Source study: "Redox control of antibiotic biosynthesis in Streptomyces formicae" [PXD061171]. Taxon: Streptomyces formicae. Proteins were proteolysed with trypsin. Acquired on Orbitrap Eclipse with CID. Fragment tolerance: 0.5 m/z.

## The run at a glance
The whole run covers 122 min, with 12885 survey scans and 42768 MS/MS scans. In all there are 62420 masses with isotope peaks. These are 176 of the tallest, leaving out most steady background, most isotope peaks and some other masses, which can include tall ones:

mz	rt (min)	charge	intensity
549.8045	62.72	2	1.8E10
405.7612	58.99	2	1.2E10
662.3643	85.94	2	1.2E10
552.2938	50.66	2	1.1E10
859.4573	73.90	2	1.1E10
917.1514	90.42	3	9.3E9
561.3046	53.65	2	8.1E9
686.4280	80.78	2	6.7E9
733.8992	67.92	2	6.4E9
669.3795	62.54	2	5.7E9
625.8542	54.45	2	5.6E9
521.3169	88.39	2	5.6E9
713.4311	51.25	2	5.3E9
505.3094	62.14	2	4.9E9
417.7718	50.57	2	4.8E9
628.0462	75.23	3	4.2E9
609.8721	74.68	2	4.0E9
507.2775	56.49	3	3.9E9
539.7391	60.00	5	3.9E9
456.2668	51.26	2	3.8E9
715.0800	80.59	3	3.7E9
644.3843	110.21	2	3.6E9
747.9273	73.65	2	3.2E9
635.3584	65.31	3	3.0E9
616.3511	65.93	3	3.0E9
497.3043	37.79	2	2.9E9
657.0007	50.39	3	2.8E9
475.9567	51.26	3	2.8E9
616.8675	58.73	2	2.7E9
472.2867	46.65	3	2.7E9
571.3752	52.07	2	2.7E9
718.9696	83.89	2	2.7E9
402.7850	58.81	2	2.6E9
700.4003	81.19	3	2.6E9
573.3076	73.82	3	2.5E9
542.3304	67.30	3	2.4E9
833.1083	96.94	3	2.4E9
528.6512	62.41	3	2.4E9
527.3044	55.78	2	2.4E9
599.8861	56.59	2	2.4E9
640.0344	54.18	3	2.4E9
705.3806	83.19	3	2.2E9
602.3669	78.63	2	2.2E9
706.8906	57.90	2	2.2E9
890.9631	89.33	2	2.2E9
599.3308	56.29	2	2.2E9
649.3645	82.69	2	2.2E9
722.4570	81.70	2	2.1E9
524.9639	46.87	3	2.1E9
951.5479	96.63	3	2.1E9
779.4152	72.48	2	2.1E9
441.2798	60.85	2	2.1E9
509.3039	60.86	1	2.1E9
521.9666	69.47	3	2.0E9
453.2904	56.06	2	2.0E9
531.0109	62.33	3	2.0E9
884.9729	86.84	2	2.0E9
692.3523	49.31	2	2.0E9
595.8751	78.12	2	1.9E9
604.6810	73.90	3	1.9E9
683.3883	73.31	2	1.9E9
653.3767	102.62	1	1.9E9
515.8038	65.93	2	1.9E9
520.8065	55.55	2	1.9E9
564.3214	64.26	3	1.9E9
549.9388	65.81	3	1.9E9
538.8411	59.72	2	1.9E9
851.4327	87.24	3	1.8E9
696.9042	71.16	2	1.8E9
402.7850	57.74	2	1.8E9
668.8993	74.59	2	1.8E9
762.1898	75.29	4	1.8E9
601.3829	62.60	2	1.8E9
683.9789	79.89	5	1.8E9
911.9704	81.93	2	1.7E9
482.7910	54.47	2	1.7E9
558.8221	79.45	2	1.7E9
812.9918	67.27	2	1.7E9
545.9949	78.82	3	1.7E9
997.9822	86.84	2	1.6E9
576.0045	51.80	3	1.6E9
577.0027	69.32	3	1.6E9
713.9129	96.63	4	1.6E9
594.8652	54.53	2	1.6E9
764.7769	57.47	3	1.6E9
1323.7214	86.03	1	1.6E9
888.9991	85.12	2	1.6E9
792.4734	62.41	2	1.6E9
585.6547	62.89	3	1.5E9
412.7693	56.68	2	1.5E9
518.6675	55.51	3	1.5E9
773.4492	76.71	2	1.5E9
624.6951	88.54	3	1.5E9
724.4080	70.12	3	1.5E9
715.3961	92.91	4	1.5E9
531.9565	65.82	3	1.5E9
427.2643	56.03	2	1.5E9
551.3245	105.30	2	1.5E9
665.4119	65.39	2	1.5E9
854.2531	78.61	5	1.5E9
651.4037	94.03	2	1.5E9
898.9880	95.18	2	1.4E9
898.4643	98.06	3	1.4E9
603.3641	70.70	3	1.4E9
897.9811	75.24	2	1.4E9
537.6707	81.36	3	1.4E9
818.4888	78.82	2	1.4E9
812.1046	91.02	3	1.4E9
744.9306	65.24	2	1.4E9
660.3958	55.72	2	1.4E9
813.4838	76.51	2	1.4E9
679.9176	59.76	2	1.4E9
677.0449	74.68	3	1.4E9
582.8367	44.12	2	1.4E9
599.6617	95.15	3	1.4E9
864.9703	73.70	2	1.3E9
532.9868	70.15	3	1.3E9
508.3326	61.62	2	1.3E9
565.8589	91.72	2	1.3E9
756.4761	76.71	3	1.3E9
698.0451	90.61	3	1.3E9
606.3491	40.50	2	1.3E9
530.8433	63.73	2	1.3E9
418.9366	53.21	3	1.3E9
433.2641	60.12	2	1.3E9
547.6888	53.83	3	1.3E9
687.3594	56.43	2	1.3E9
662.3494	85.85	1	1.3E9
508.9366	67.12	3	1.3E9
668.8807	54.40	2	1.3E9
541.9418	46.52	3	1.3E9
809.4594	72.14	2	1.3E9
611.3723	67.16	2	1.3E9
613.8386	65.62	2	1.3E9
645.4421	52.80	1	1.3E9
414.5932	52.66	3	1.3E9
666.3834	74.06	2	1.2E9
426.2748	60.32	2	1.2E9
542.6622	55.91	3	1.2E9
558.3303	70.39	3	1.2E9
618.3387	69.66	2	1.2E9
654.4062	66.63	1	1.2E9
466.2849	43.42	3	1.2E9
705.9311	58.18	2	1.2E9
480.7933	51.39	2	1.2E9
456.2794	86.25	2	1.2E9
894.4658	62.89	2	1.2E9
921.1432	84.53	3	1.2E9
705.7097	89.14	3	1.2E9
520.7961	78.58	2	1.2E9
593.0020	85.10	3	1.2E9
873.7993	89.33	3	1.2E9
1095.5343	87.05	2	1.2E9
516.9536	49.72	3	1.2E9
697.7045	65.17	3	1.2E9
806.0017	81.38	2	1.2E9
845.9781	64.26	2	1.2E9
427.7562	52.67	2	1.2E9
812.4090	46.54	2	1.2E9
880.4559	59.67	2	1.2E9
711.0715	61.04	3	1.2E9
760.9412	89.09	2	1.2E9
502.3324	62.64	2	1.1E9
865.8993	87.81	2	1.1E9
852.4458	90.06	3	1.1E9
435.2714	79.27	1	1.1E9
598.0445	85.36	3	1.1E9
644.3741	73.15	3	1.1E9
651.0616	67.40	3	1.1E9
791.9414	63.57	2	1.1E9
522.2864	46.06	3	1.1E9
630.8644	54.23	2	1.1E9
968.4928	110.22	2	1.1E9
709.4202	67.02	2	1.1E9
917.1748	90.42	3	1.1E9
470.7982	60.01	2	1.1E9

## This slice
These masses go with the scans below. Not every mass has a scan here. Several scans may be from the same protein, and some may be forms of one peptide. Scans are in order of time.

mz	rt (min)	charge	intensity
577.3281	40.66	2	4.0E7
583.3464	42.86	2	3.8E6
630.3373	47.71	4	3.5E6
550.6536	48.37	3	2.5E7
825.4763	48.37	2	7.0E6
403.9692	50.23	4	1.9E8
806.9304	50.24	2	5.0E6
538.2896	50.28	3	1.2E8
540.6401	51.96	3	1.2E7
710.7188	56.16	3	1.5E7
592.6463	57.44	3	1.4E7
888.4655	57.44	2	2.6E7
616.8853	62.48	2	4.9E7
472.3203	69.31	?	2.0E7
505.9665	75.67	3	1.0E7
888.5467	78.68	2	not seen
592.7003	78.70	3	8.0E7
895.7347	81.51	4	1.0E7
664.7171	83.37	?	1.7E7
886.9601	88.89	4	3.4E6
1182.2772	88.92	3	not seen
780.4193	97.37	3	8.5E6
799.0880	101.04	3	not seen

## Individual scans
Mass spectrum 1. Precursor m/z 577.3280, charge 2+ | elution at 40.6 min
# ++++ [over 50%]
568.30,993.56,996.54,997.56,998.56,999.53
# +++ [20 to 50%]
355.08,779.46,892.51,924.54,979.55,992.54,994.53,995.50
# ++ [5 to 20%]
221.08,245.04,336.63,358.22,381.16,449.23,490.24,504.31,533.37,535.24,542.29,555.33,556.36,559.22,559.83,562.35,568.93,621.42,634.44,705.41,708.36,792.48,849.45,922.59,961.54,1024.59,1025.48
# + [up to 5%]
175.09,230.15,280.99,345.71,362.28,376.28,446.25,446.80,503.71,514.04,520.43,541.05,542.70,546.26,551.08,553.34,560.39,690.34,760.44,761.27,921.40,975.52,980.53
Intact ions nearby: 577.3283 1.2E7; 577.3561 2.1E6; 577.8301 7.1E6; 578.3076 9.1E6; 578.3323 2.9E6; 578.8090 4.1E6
Peaks accounted for:
  568.30 parent-H2O++
  779.46 b6
  979.55 b8
  892.51 b7
  792.48 y8
  708.36 b5
  621.42 b4
  358.22 y3-NH3
  533.37 y5
  705.41 y7
  634.44 y6
  449.23 b2
  961.54 b8-H2O
  690.34 b5-H2O
  175.09 y1
  362.28 b1
  980.53 b8 iso1
  520.43 b3
  446.25 y4
Proposed sequence: [TMTpro]-GSATSALSR
Certainty: near certain, 99%
Protein: Teichoic acid export ATP-binding protein TagH (KY5_7132, A0A291QK03)

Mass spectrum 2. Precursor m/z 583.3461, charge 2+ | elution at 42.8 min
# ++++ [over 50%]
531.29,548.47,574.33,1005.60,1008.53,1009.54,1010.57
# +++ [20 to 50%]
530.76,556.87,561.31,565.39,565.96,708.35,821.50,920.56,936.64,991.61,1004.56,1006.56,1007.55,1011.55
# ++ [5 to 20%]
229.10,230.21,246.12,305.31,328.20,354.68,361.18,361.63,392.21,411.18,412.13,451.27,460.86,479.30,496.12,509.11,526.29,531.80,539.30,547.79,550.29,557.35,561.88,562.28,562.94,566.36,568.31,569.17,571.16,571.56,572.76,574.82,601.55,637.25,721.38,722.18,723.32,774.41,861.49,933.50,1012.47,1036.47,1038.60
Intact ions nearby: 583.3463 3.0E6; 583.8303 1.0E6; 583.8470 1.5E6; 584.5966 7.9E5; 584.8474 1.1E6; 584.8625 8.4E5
Peaks accounted for:
  574.33 parent-H2O++
  821.50 b6
  991.61 b8
  920.56 b7
  708.35 b5
  774.41 y8
  451.27 a2
  392.21 b1
  328.20 y3-NH3
  479.30 b2
  229.10 y2-NH3
  246.12 y2
  637.25 b4
Proposed sequence: [TMTpro]-SSTGAIVAR
Certainty: near certain, 99%
Protein: Aminopeptidase N (KY5_3692c, A0A291QA87)

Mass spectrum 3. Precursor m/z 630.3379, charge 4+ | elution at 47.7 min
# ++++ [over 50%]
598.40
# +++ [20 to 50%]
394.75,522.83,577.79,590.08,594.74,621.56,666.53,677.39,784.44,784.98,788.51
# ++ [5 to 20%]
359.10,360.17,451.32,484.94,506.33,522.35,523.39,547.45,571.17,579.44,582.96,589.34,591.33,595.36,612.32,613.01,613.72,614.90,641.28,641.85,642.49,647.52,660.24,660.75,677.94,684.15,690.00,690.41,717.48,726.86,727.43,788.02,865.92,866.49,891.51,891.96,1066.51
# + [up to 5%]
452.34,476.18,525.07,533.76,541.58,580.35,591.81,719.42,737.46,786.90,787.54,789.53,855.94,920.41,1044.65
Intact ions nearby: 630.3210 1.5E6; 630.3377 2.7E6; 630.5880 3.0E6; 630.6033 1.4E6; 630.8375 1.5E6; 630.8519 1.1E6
Peaks accounted for:
  677.39 y9++
  784.44 y11++
  577.79 y12+++
  522.83 y6++
  788.51 b5
  641.85 y8++
  726.86 y10++
  506.33 b2
  865.92 y12++
  717.48 b4
  1066.51 b7
  789.53 b5 iso1
  1044.65 y6
Proposed sequence: [TMTpro]-NSPNAYDVATHPENK[TMTpro]PR
Certainty: near certain, 99%
Protein: Multimodular transpeptidase-transglycosylase (KY5_3031, A0A291Q8L8)

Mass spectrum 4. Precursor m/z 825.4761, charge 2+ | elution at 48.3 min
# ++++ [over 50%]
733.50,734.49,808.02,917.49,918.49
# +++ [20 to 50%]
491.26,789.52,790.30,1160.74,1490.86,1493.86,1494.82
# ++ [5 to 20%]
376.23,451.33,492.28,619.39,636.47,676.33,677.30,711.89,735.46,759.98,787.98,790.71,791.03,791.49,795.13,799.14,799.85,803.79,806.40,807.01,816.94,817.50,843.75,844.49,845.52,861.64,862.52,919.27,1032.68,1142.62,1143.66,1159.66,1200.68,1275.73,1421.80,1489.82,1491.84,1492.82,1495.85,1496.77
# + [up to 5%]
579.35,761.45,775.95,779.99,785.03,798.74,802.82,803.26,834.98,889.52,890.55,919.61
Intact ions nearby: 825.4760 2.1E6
Peaks accounted for:
  733.50 y4
  917.49 b6
  491.26 b2
  789.52 b5
  844.49 y5-NH3
  451.33 y1
  492.28 b2 iso1
  861.64 y5
  845.52 y5-NH3 iso1
  1159.66 y8
  1142.62 y8-NH3
  376.23 b1
  636.47 y3
  676.33 b4
  862.52 y5 iso1
  761.45 a5
  579.35 y2
  889.52 a6
Proposed sequence: [TMTpro]-ADQGLQPGQK[TMTpro]
Certainty: near certain, 99%
Protein: Valine--tRNA ligase (valS, A0A291Q8K4)

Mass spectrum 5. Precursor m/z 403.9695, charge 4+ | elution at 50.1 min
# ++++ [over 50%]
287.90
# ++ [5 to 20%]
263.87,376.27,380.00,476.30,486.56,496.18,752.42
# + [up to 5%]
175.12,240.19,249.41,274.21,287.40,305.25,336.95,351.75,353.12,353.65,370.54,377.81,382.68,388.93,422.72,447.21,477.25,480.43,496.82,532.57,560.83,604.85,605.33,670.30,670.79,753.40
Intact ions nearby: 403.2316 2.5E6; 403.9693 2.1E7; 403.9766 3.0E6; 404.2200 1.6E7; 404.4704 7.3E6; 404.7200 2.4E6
Peaks accounted for:
  287.90 b4+++
  752.42 y6
  380.00 b6+++
  476.30 y4
  753.40 y6 iso1
  336.95 b5+++
  605.33 y5
  477.25 y4 iso1
Proposed sequence: [TMTpro]-RREDFEAMVR
Certainty: near certain, 98%
Protein: Antibiotic biosynthesis monooxygenase domain protein (KY5_6673, A0A291QJ06)

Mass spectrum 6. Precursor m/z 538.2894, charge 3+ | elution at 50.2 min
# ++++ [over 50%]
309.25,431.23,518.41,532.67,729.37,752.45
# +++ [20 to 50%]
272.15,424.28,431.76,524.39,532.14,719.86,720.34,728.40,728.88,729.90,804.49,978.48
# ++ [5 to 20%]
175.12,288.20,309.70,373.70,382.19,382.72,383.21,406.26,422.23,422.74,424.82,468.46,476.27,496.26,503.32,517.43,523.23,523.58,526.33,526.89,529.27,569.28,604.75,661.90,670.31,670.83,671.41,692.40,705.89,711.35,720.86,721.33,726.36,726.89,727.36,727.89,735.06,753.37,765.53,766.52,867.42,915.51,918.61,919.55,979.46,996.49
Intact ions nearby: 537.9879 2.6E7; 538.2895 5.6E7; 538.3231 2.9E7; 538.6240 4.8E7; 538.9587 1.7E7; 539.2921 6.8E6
Peaks accounted for:
  431.23 b4++
  532.67 parent-H2O+++
  309.25 b2++
  752.45 y6
  729.37 b3-NH3
  720.34 b9++
  728.40 b3-H2O
  753.37 y6 iso1
  670.83 b8++
  476.27 y4
  569.28 b6++
  867.42 y7
  996.49 y8
  175.12 y1
  373.70 b3++
  604.75 b7++
Proposed sequence: [TMTpro]-RREDFEAMVR
Certainty: near certain, 99%
Protein: Antibiotic biosynthesis monooxygenase domain protein (KY5_6673, A0A291QJ06)

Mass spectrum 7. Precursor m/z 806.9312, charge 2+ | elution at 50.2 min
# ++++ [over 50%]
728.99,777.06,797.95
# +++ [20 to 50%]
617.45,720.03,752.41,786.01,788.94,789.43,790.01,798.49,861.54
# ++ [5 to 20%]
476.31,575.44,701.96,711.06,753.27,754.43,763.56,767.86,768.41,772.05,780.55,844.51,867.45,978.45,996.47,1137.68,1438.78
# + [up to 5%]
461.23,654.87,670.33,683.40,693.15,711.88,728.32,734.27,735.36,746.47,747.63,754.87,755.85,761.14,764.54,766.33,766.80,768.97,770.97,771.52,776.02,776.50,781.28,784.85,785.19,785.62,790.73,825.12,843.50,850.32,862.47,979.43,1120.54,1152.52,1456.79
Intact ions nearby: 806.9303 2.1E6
The same neutral mass as scan 6, at another charge and at about the same time. Shared peaks include that scan's b9++, y4, y6, y7 and y8.
Peaks accounted for:
  797.95 parent-H2O++
  752.41 y6
  617.45 b2
  861.54 b4
  720.03 b9++
  978.45 y8-H2O
  867.45 y7
  476.31 y4
  1137.68 b6
  753.27 y6 iso1
  844.51 b4-NH3
  1438.78 b9
  996.47 y8
  746.47 b3
  850.32 y7-NH3
  862.47 b4 iso1
  1152.52 y9
  461.23 b1
  843.50 b4-H2O
  1120.54 b6-NH3
Proposed sequence: [TMTpro]-RREDFEAMVR
Certainty: near certain, 99%
Protein: Antibiotic biosynthesis monooxygenase domain protein (KY5_6673, A0A291QJ06)

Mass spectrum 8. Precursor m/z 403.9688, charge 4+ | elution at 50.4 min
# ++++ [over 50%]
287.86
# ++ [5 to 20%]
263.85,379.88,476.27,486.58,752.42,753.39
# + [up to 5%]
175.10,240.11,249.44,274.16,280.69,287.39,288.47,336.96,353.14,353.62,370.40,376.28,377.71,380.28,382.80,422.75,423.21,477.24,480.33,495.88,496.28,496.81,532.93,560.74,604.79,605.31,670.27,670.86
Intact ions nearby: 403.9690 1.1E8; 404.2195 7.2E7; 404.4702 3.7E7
The same precursor as scan 5 and at about the same time. The peaks in common include scan 5's b4+++, b6+++, y4, y5 and y6.
Peaks accounted for:
  287.86 b4+++
  752.42 y6
  379.88 b6+++
  476.27 y4
  753.39 y6 iso1
  495.88 b5-H2O++
  274.16 y2
  605.31 y5
  477.24 y4 iso1
Proposed sequence: [TMTpro]-RREDFEAMVR
Certainty: near certain, 99%
Protein: Antibiotic biosynthesis monooxygenase domain protein (KY5_6673, A0A291QJ06)

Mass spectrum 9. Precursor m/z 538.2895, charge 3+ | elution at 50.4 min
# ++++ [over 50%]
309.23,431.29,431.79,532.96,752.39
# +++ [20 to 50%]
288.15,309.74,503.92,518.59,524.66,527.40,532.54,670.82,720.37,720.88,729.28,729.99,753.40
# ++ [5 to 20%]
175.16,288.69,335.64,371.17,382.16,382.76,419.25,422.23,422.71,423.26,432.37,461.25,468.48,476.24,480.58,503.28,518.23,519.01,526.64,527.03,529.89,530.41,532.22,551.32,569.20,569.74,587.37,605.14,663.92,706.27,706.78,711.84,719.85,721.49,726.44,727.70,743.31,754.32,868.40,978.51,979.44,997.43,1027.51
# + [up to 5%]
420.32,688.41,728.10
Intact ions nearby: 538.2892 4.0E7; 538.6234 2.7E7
The same precursor as scan 6 and at about the same time. The peaks in common include scan 6's b2++, b4++, b6++, b8++, b9++, y1, y4 and y6.
Peaks accounted for:
  431.29 b4++
  309.23 b2++
  752.39 y6
  532.54 parent-H2O+++
  720.37 b9++
  670.82 b8++
  569.74 b6++
  476.24 y4
  175.16 y1
  461.25 b1
Proposed sequence: [TMTpro]-RREDFEAMVR
Certainty: near certain, 99%
Protein: Antibiotic biosynthesis monooxygenase domain protein (KY5_6673, A0A291QJ06)

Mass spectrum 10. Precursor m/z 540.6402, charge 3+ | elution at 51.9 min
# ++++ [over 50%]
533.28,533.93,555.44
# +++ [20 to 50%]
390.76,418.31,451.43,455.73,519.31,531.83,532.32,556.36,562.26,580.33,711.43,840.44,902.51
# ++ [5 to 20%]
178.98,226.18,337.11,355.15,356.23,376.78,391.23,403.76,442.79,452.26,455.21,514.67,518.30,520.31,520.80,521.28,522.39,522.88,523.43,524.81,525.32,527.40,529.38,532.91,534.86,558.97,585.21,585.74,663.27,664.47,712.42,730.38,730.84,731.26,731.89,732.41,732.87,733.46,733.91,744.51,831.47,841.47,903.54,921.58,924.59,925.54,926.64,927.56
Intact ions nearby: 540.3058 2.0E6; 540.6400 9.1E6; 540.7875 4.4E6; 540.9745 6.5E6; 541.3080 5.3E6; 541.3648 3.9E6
Peaks accounted for:
  555.44 b2
  533.28 y6++
  451.43 y1
  556.36 b2 iso1
  455.73 b5++
  418.31 b1
  711.43 y3
  840.44 y4
  390.76 b4++
  580.33 y2
  520.80 b6++
  712.42 y3 iso1
  527.40 a2
  226.18 y1++
  452.26 y1 iso1
  585.21 b7++
Proposed sequence: [TMTpro]-IHPQEMEK[TMTpro]
Certainty: near certain, 99%
Protein: Valine--tRNA ligase (valS, A0A291Q8K4)

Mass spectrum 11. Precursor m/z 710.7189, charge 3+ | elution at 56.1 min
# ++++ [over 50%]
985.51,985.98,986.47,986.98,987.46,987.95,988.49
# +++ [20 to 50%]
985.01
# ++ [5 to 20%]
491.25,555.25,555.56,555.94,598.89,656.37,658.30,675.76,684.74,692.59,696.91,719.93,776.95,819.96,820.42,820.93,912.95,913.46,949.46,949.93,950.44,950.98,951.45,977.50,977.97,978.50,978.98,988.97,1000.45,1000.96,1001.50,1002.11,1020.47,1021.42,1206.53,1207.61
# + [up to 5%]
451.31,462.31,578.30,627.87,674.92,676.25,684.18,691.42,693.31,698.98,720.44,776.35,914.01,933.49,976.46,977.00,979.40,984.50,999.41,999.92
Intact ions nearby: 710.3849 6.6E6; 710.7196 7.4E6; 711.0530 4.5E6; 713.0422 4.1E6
Peaks accounted for:
  978.50 b13++
  1020.47 y10
  819.96 y13++ or b10++
  555.25 b4++
  1206.53 y12
  719.93 b8++
  933.49 y9
  578.30 y5
  691.42 y6
Proposed sequence: [TMTpro]-WK[TMTpro]GESGGQISGQMR as its M+1 isotope
Certainty: very likely, 90%
Protein: Valine--tRNA ligase (valS, A0A291Q8K4)

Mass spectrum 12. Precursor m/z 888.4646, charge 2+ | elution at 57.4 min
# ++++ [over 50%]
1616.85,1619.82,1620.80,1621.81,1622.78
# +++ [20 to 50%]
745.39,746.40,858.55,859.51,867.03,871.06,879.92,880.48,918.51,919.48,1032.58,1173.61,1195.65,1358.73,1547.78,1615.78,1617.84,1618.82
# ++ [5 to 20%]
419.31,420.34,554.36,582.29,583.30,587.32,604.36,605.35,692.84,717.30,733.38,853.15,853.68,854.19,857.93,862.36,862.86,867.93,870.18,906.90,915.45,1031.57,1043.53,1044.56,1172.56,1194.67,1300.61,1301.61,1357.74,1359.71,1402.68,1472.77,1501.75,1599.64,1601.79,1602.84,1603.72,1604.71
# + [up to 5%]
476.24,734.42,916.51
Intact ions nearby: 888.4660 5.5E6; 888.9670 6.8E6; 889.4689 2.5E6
Peaks accounted for:
  858.55 b4
  745.39 b3
  918.51 y8
  604.36 y5
  419.31 b1
  582.29 b2
  1031.57 y9
  1472.77 a10
  1172.56 b7
  1194.67 y10
  1357.74 y11
  605.35 y5 iso1
  1043.53 b6
  554.36 a2
  583.30 b2 iso1
  915.45 b5
  733.38 y6
  717.30 a3
  1300.61 b8
  1601.79 b11
  587.32 y5-NH3
  420.34 b1 iso1
  476.24 y4
  916.51 b5 iso1
Proposed sequence: [TMTpro]-NYYLGQEQTVTR
Certainty: near certain, 99%
Protein: Multimodular transpeptidase-transglycosylase (KY5_3031, A0A291Q8L8)

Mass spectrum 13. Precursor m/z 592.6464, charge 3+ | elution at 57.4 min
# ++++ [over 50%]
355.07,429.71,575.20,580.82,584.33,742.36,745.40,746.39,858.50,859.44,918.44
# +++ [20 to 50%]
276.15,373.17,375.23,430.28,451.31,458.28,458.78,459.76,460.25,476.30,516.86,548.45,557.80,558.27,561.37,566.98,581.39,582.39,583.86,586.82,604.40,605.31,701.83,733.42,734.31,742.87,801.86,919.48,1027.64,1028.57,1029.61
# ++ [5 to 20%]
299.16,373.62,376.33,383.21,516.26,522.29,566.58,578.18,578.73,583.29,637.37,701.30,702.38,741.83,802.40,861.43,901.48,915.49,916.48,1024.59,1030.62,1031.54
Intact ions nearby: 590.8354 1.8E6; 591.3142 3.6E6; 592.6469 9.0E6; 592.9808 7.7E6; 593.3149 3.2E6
Same neutral mass as scan 12, at another charge and at about the same time. Recurring here: that scan's b2, b3, b4, b5, y4, y5, y6 and y8.
Peaks accounted for:
  745.40 b3
  746.39 b3 iso1
  858.50 b4
  918.44 y8
  604.40 y5
  582.39 b2
  459.76 y8++
  919.48 y8 iso1
  733.42 y6
  701.83 b9++
  476.30 y4
  276.15 y2
  375.23 y3
  458.28 y4-H2O or b5++
  605.31 y5 iso1
  516.26 y9++
  901.48 y8-NH3
  583.29 b2 iso1
  861.43 y7
  915.49 b5
  522.29 b6++
Proposed sequence: [TMTpro]-NYYLGQEQTVTR
Certainty: near certain, 99%
Protein: Multimodular transpeptidase-transglycosylase (KY5_3031, A0A291Q8L8)

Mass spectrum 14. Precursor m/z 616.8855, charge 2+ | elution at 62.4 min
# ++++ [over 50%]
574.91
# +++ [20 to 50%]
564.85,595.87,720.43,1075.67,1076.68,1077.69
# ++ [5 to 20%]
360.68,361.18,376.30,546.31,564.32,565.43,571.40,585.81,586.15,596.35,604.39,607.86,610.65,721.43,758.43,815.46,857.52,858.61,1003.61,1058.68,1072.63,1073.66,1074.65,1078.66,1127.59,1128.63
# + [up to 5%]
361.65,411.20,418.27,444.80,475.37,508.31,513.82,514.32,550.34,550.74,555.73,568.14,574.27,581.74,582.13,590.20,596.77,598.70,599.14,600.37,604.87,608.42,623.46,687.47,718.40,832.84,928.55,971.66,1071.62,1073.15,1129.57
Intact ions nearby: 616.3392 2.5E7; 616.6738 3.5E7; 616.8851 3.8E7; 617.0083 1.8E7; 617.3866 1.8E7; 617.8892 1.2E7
Peaks accounted for:
  607.86 parent-H2O++
  1058.68 b9
  758.43 y8
  376.30 b1
  858.61 b7
  857.52 y9
  574.27 b3
  475.37 b2
  687.47 b4
  971.66 b8
Proposed sequence: [TMTpro]-AVVLGGGISR
Certainty: very likely, 90%
Protein: Transcriptional repressor protein (KY5_7408, A0A291QLN4)

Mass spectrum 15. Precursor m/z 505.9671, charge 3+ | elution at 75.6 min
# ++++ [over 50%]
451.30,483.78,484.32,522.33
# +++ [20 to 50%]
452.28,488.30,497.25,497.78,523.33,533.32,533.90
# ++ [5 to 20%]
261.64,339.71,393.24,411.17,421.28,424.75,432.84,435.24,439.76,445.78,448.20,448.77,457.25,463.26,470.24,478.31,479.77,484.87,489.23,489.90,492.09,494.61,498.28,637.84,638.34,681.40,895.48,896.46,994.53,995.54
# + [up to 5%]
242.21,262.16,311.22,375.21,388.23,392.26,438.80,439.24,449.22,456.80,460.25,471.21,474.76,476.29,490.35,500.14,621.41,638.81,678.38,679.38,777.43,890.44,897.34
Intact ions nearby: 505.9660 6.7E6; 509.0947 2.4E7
Peaks accounted for:
  522.33 y2
  451.30 y1
  497.78 b6++
  523.33 y2 iso1
  533.32 b7++
  452.28 y1 iso1
  896.46 y5
  261.64 y2++ or b2++
  448.77 y5++
  994.53 b6
  392.26 b1
  678.38 y3
  897.34 y5 iso1
Proposed sequence: [TMTpro]-SEVM[Oxidation]ARAK[TMTpro]
Certainty: likely, 75%
Protein: Tachylectin (J4032_02985, A0ABY3WDH1), if the peptide is right

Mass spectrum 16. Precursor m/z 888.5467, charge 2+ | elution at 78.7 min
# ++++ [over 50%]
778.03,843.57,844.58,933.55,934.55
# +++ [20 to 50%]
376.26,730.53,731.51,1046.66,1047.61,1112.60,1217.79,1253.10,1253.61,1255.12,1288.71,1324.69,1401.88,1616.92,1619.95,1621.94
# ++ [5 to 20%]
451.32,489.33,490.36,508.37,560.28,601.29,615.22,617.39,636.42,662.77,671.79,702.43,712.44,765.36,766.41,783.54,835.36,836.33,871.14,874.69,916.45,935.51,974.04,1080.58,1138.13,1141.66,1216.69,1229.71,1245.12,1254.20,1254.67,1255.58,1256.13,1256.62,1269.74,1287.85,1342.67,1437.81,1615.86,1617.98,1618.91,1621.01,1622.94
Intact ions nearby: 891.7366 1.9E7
Peaks accounted for:
  933.55 y6
  843.57 b6
  730.53 b5
  1046.66 y7
  376.26 b1
  489.33 b2
  560.28 b3
  508.37 y2
  451.32 y1
  1216.69 y9
  617.39 b4
  712.44 b5-H2O
  636.42 y3
  1141.66 y8-H2O
  1269.74 y10-H2O
  702.43 a5
  765.36 y4
  1287.85 y10
  916.45 y6-NH3
Proposed sequence: [TMTpro]-AIAGLLPAEQGK[TMTpro]
Certainty: near certain, 99%
Protein: Teichoic acid export ATP-binding protein TagH (KY5_7132, A0A291QK03)

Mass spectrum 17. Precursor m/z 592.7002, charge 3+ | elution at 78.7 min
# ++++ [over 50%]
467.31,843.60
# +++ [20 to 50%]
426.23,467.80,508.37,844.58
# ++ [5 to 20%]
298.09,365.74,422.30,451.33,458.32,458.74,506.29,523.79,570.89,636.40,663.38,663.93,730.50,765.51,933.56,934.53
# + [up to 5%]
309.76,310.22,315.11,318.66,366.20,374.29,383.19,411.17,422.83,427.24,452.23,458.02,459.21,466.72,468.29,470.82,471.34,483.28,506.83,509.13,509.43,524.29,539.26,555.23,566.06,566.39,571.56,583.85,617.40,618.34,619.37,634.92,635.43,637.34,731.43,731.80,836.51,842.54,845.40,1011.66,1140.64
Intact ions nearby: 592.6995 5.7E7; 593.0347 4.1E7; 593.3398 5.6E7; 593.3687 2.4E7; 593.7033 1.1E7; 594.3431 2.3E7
The same neutral mass as scan 16, in a different charge state and at about the same time. The peaks in common include scan 16's b4, b5, b6, y1, y2, y3, y4 and y6.
Peaks accounted for:
  467.31 y6++
  843.60 b6
  508.37 y2
  844.58 b6 iso1
  730.50 b5
  933.56 y6
  636.40 y3
  663.38 b11++
  422.30 b6++
  570.89 b9++
  451.33 y1
  365.74 b5++
  458.32 y6-H2O++
  765.51 y4
  523.79 y7++
  506.29 b8++
  934.53 y6 iso1
  634.92 b10++
  1140.64 b9
  731.43 b5 iso1
  617.40 b4
  1011.66 b8
  637.34 y3 iso1
  470.82 b7++
  452.23 y1 iso1
  836.51 y5
Proposed sequence: [TMTpro]-AIAGLLPAEQGK[TMTpro]
Certainty: near certain, 99%
Protein: Teichoic acid export ATP-binding protein TagH (KY5_7132, A0A291QK03)

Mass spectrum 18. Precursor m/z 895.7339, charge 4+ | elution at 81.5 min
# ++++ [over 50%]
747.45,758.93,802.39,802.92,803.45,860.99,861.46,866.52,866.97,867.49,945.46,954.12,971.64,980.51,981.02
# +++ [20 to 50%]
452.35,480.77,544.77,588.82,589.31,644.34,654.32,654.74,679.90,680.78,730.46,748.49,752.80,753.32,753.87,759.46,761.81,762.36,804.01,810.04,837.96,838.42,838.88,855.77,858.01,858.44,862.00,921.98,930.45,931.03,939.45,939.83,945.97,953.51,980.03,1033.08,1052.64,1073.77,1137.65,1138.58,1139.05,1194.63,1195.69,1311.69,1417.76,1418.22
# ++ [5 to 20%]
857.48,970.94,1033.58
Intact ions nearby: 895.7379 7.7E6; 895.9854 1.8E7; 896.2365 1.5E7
Peaks accounted for:
  866.52 y17++
  980.51 y19++
  747.45 y5
  838.42 y16++
  930.45 y18++ or y27+++
  953.51 b16++
  748.49 y5 iso1
  1194.63 b9
  644.34 y11++
  730.46 y5-NH3 or y13++
  544.77 y9++
  452.35 y6++
  1195.69 b9 iso1
Proposed sequence: [TMTpro]-EAADTTTSILQSVVQGGTGTAAQGAGRPAAGK[TMTpro]
Certainty: very likely, 90%
Protein: Multimodular transpeptidase-transglycosylase (KY5_3031, A0A291Q8L8)

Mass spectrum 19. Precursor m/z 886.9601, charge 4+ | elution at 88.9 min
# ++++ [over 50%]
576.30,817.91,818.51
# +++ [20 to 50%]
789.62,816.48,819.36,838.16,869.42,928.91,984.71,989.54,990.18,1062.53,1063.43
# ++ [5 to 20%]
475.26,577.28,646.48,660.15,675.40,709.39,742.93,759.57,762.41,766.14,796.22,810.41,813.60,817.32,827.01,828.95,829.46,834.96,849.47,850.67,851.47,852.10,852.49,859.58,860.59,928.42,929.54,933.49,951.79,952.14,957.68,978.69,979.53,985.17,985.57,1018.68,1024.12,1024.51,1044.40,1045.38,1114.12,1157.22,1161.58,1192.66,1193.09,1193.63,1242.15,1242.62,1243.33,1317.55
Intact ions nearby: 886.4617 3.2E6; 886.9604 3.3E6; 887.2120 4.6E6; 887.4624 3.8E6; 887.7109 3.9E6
Peaks accounted for:
  817.91 b9++
  576.30 y5
  989.54 b12++
  1062.53 y10
  577.28 y5 iso1
  933.49 y9
  675.40 y6
  762.41 y7
  1192.66 b16++
  1242.15 b17++
  810.41 b4
  1161.58 y11
  475.26 y4
  849.47 b5-H2O
  1157.22 b15++
Proposed sequence: [TMTpro]-DYQVGSTFK[TMTpro]PFVFTSAVENGSVTQDGR
Certainty: near certain, 99%
Protein: Multimodular transpeptidase-transglycosylase (KY5_3031, A0A291Q8L8)

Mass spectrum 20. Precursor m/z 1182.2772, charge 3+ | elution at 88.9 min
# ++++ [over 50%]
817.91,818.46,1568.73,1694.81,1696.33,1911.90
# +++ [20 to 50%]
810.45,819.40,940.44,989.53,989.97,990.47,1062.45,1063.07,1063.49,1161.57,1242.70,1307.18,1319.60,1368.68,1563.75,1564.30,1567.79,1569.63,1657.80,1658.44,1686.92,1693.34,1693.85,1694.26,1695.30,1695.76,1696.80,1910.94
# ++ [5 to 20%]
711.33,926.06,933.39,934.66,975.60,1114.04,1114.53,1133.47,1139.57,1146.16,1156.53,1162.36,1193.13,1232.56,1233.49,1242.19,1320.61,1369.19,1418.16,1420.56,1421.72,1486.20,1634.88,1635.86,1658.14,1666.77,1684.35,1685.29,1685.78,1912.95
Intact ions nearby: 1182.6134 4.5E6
Same neutral mass as scan 19, in a different charge state and at about the same time. The peaks in common include that scan's b4, b9++, b12++, b16++, b17++, y9, y10 and y11.
Peaks accounted for:
  817.91 b9++
  1568.73 y15 iso1
  989.53 b12++
  1567.79 y15
  1910.94 y18
  1657.80 b25++
  1161.57 y11
  1062.45 y10
  1563.75 y26++
  810.45 b4
  1307.18 b18++
  1063.07 b13++
  819.40 y8
  1319.60 y13
  1368.68 y23++
  933.39 y9
  711.33 b3
  1232.56 y12
  1114.04 b14++
  1685.78 b26++
  1666.77 y16
  1193.13 b16++
  1634.88 b9
  1233.49 y12 iso1
  1420.56 y14
  1418.16 y24++
  1320.61 y13 iso1
  1242.19 b17++
Proposed sequence: [TMTpro]-DYQVGSTFK[TMTpro]PFVFTSAVENGSVTQDGR
Certainty: near certain, 99%
Protein: Multimodular transpeptidase-transglycosylase (KY5_3031, A0A291Q8L8)

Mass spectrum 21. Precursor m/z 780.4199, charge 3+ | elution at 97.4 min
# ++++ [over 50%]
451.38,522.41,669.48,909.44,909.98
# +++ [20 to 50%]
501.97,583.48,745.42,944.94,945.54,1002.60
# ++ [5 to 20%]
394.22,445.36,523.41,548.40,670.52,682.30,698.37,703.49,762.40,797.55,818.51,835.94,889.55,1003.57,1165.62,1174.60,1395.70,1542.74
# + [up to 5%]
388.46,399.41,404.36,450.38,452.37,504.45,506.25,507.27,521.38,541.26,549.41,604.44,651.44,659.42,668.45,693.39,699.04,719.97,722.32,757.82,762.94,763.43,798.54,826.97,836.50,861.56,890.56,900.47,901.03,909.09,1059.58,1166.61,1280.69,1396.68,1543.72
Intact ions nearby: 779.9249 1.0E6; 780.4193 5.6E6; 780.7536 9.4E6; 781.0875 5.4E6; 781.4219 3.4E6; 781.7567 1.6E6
Peaks accounted for:
  909.44 b13++
  522.41 y2
  669.48 y3
  451.38 y1
  944.94 b14++
  1002.60 b7
  583.48 b8++
  501.97 b7++
  889.55 b6
  797.55 y4
  1165.62 b8
  445.36 b6++
  698.37 b10++
  1003.57 b7 iso1
  670.52 y3 iso1
  1395.70 b10
  523.41 y2 iso1
  703.49 b4
  835.94 b12++
  818.51 b5
  1542.74 b11
  1174.60 y7
  452.37 y1 iso1
  900.47 b13-H2O++
  651.44 y3-H2O
  604.44 b3
  1280.69 b9
  1396.68 b10 iso1
  1166.61 b8 iso1
  798.54 y4 iso1
  890.56 b6 iso1
  826.97 b12-H2O++
  404.36 b1
  1543.72 b11 iso1
  399.41 y4++
  1059.58 y6
  762.94 b11-H2O++
  504.45 y2-H2O
  861.56 a6
Proposed sequence: [TMTpro]-VAEVDALYDDFQFAK[TMTpro]
Certainty: near certain, 99%
Protein: Valine--tRNA ligase (valS, A0A291Q8K4)

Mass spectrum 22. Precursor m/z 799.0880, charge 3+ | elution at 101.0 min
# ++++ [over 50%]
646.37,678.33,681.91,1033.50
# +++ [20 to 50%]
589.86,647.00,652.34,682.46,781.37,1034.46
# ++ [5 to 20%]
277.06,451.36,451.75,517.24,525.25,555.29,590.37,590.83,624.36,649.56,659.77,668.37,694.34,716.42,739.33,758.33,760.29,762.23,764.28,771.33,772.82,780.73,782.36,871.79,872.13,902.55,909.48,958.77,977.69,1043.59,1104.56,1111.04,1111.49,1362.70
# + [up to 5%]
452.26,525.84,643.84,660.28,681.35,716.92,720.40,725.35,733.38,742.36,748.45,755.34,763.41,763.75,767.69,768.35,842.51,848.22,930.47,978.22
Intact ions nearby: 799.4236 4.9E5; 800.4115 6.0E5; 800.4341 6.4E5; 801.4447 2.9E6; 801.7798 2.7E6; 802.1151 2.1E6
Peaks accounted for:
  1033.50 y9
  646.37 b9++
  681.91 b10++
  589.86 b8++
  1034.46 y9 iso1
  1104.56 y10
  517.24 y9++
  525.25 b7++
  902.55 b6
  1362.70 b10
  451.75 b6++
  760.29 b4
  1111.04 b18++
  742.36 b4-H2O
  720.40 y6
Proposed sequence: [TMTpro]-NLVEAAFELAPDTAM[Oxidation]EVVR
Certainty: very likely, 90%
Protein: Putative acyl-ACP desaturase, Stearoyl-ACP desaturase (KY5_6728, A0A291QJR3)

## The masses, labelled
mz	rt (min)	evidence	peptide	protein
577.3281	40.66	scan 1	[TMTpro]-GSATSALSR	Teichoic acid export ATP-binding protein TagH (A0A291QK03)
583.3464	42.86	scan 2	[TMTpro]-SSTGAIVAR	Aminopeptidase N (A0A291QA87)
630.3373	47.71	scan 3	[TMTpro]-NSPNAYDVATHPENK[TMTpro]PR	Multimodular transpeptidase-transglycosylase (A0A291Q8L8)
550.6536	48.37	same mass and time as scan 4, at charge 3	[TMTpro]-ADQGLQPGQK[TMTpro]	valS
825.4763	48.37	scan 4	[TMTpro]-ADQGLQPGQK[TMTpro]	valS
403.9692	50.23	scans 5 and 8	[TMTpro]-RREDFEAMVR	Antibiotic biosynthesis monooxygenase domain protein (A0A291QJ06)
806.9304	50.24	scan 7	[TMTpro]-RREDFEAMVR	Antibiotic biosynthesis monooxygenase domain protein (A0A291QJ06)
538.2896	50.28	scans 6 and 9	[TMTpro]-RREDFEAMVR	Antibiotic biosynthesis monooxygenase domain protein (A0A291QJ06)
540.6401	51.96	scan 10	[TMTpro]-IHPQEMEK[TMTpro]	valS
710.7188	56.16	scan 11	[TMTpro]-WK[TMTpro]GESGGQISGQMR as its M+1 isotope	valS
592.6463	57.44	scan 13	[TMTpro]-NYYLGQEQTVTR	Multimodular transpeptidase-transglycosylase (A0A291Q8L8)
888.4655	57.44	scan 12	[TMTpro]-NYYLGQEQTVTR	Multimodular transpeptidase-transglycosylase (A0A291Q8L8)
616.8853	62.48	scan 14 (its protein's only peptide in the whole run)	[TMTpro]-AVVLGGGISR	Transcriptional repressor protein (A0A291QLN4) (rests on one peptide)
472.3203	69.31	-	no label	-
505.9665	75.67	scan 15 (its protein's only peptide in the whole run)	[TMTpro]-SEVM[Oxidation]ARAK[TMTpro] (uncertain)	Tachylectin (A0ABY3WDH1), if the peptide is right (rests on one peptide)
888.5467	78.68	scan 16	[TMTpro]-AIAGLLPAEQGK[TMTpro]	Teichoic acid export ATP-binding protein TagH (A0A291QK03)
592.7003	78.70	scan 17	[TMTpro]-AIAGLLPAEQGK[TMTpro]	Teichoic acid export ATP-binding protein TagH (A0A291QK03)
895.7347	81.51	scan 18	[TMTpro]-EAADTTTSILQSVVQGGTGTAAQGAGRPAAGK[TMTpro]	Multimodular transpeptidase-transglycosylase (A0A291Q8L8)
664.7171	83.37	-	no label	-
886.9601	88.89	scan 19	[TMTpro]-DYQVGSTFK[TMTpro]PFVFTSAVENGSVTQDGR	Multimodular transpeptidase-transglycosylase (A0A291Q8L8)
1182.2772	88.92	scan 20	[TMTpro]-DYQVGSTFK[TMTpro]PFVFTSAVENGSVTQDGR	Multimodular transpeptidase-transglycosylase (A0A291Q8L8)
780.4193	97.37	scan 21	[TMTpro]-VAEVDALYDDFQFAK[TMTpro]	valS
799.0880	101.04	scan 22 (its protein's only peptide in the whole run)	[TMTpro]-NLVEAAFELAPDTAM[Oxidation]EVVR	Putative acyl-ACP desaturase, Stearoyl-ACP desaturase (A0A291QJR3) (rests on one peptide)

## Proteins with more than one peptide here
- Scans 1, 16 and 17: 2 peptides of Teichoic acid export ATP-binding protein TagH (KY5_7132, A0A291QK03). These scans cover residues 43-51 and 96-107 of its 270 residues.
- Scans 3, 12, 13, 18, 19 and 20: 4 peptides of Multimodular transpeptidase-transglycosylase (KY5_3031, A0A291Q8L8). These scans cover residues 186-197, 262-278, 421-447 and 587-618 of its 824 residues.
- Scans 4, 10, 11 and 21: 4 peptides of Valine--tRNA ligase (valS, A0A291Q8K4). These scans cover residues 131-144, 392-399, 624-638 and 744-753 of its 874 residues.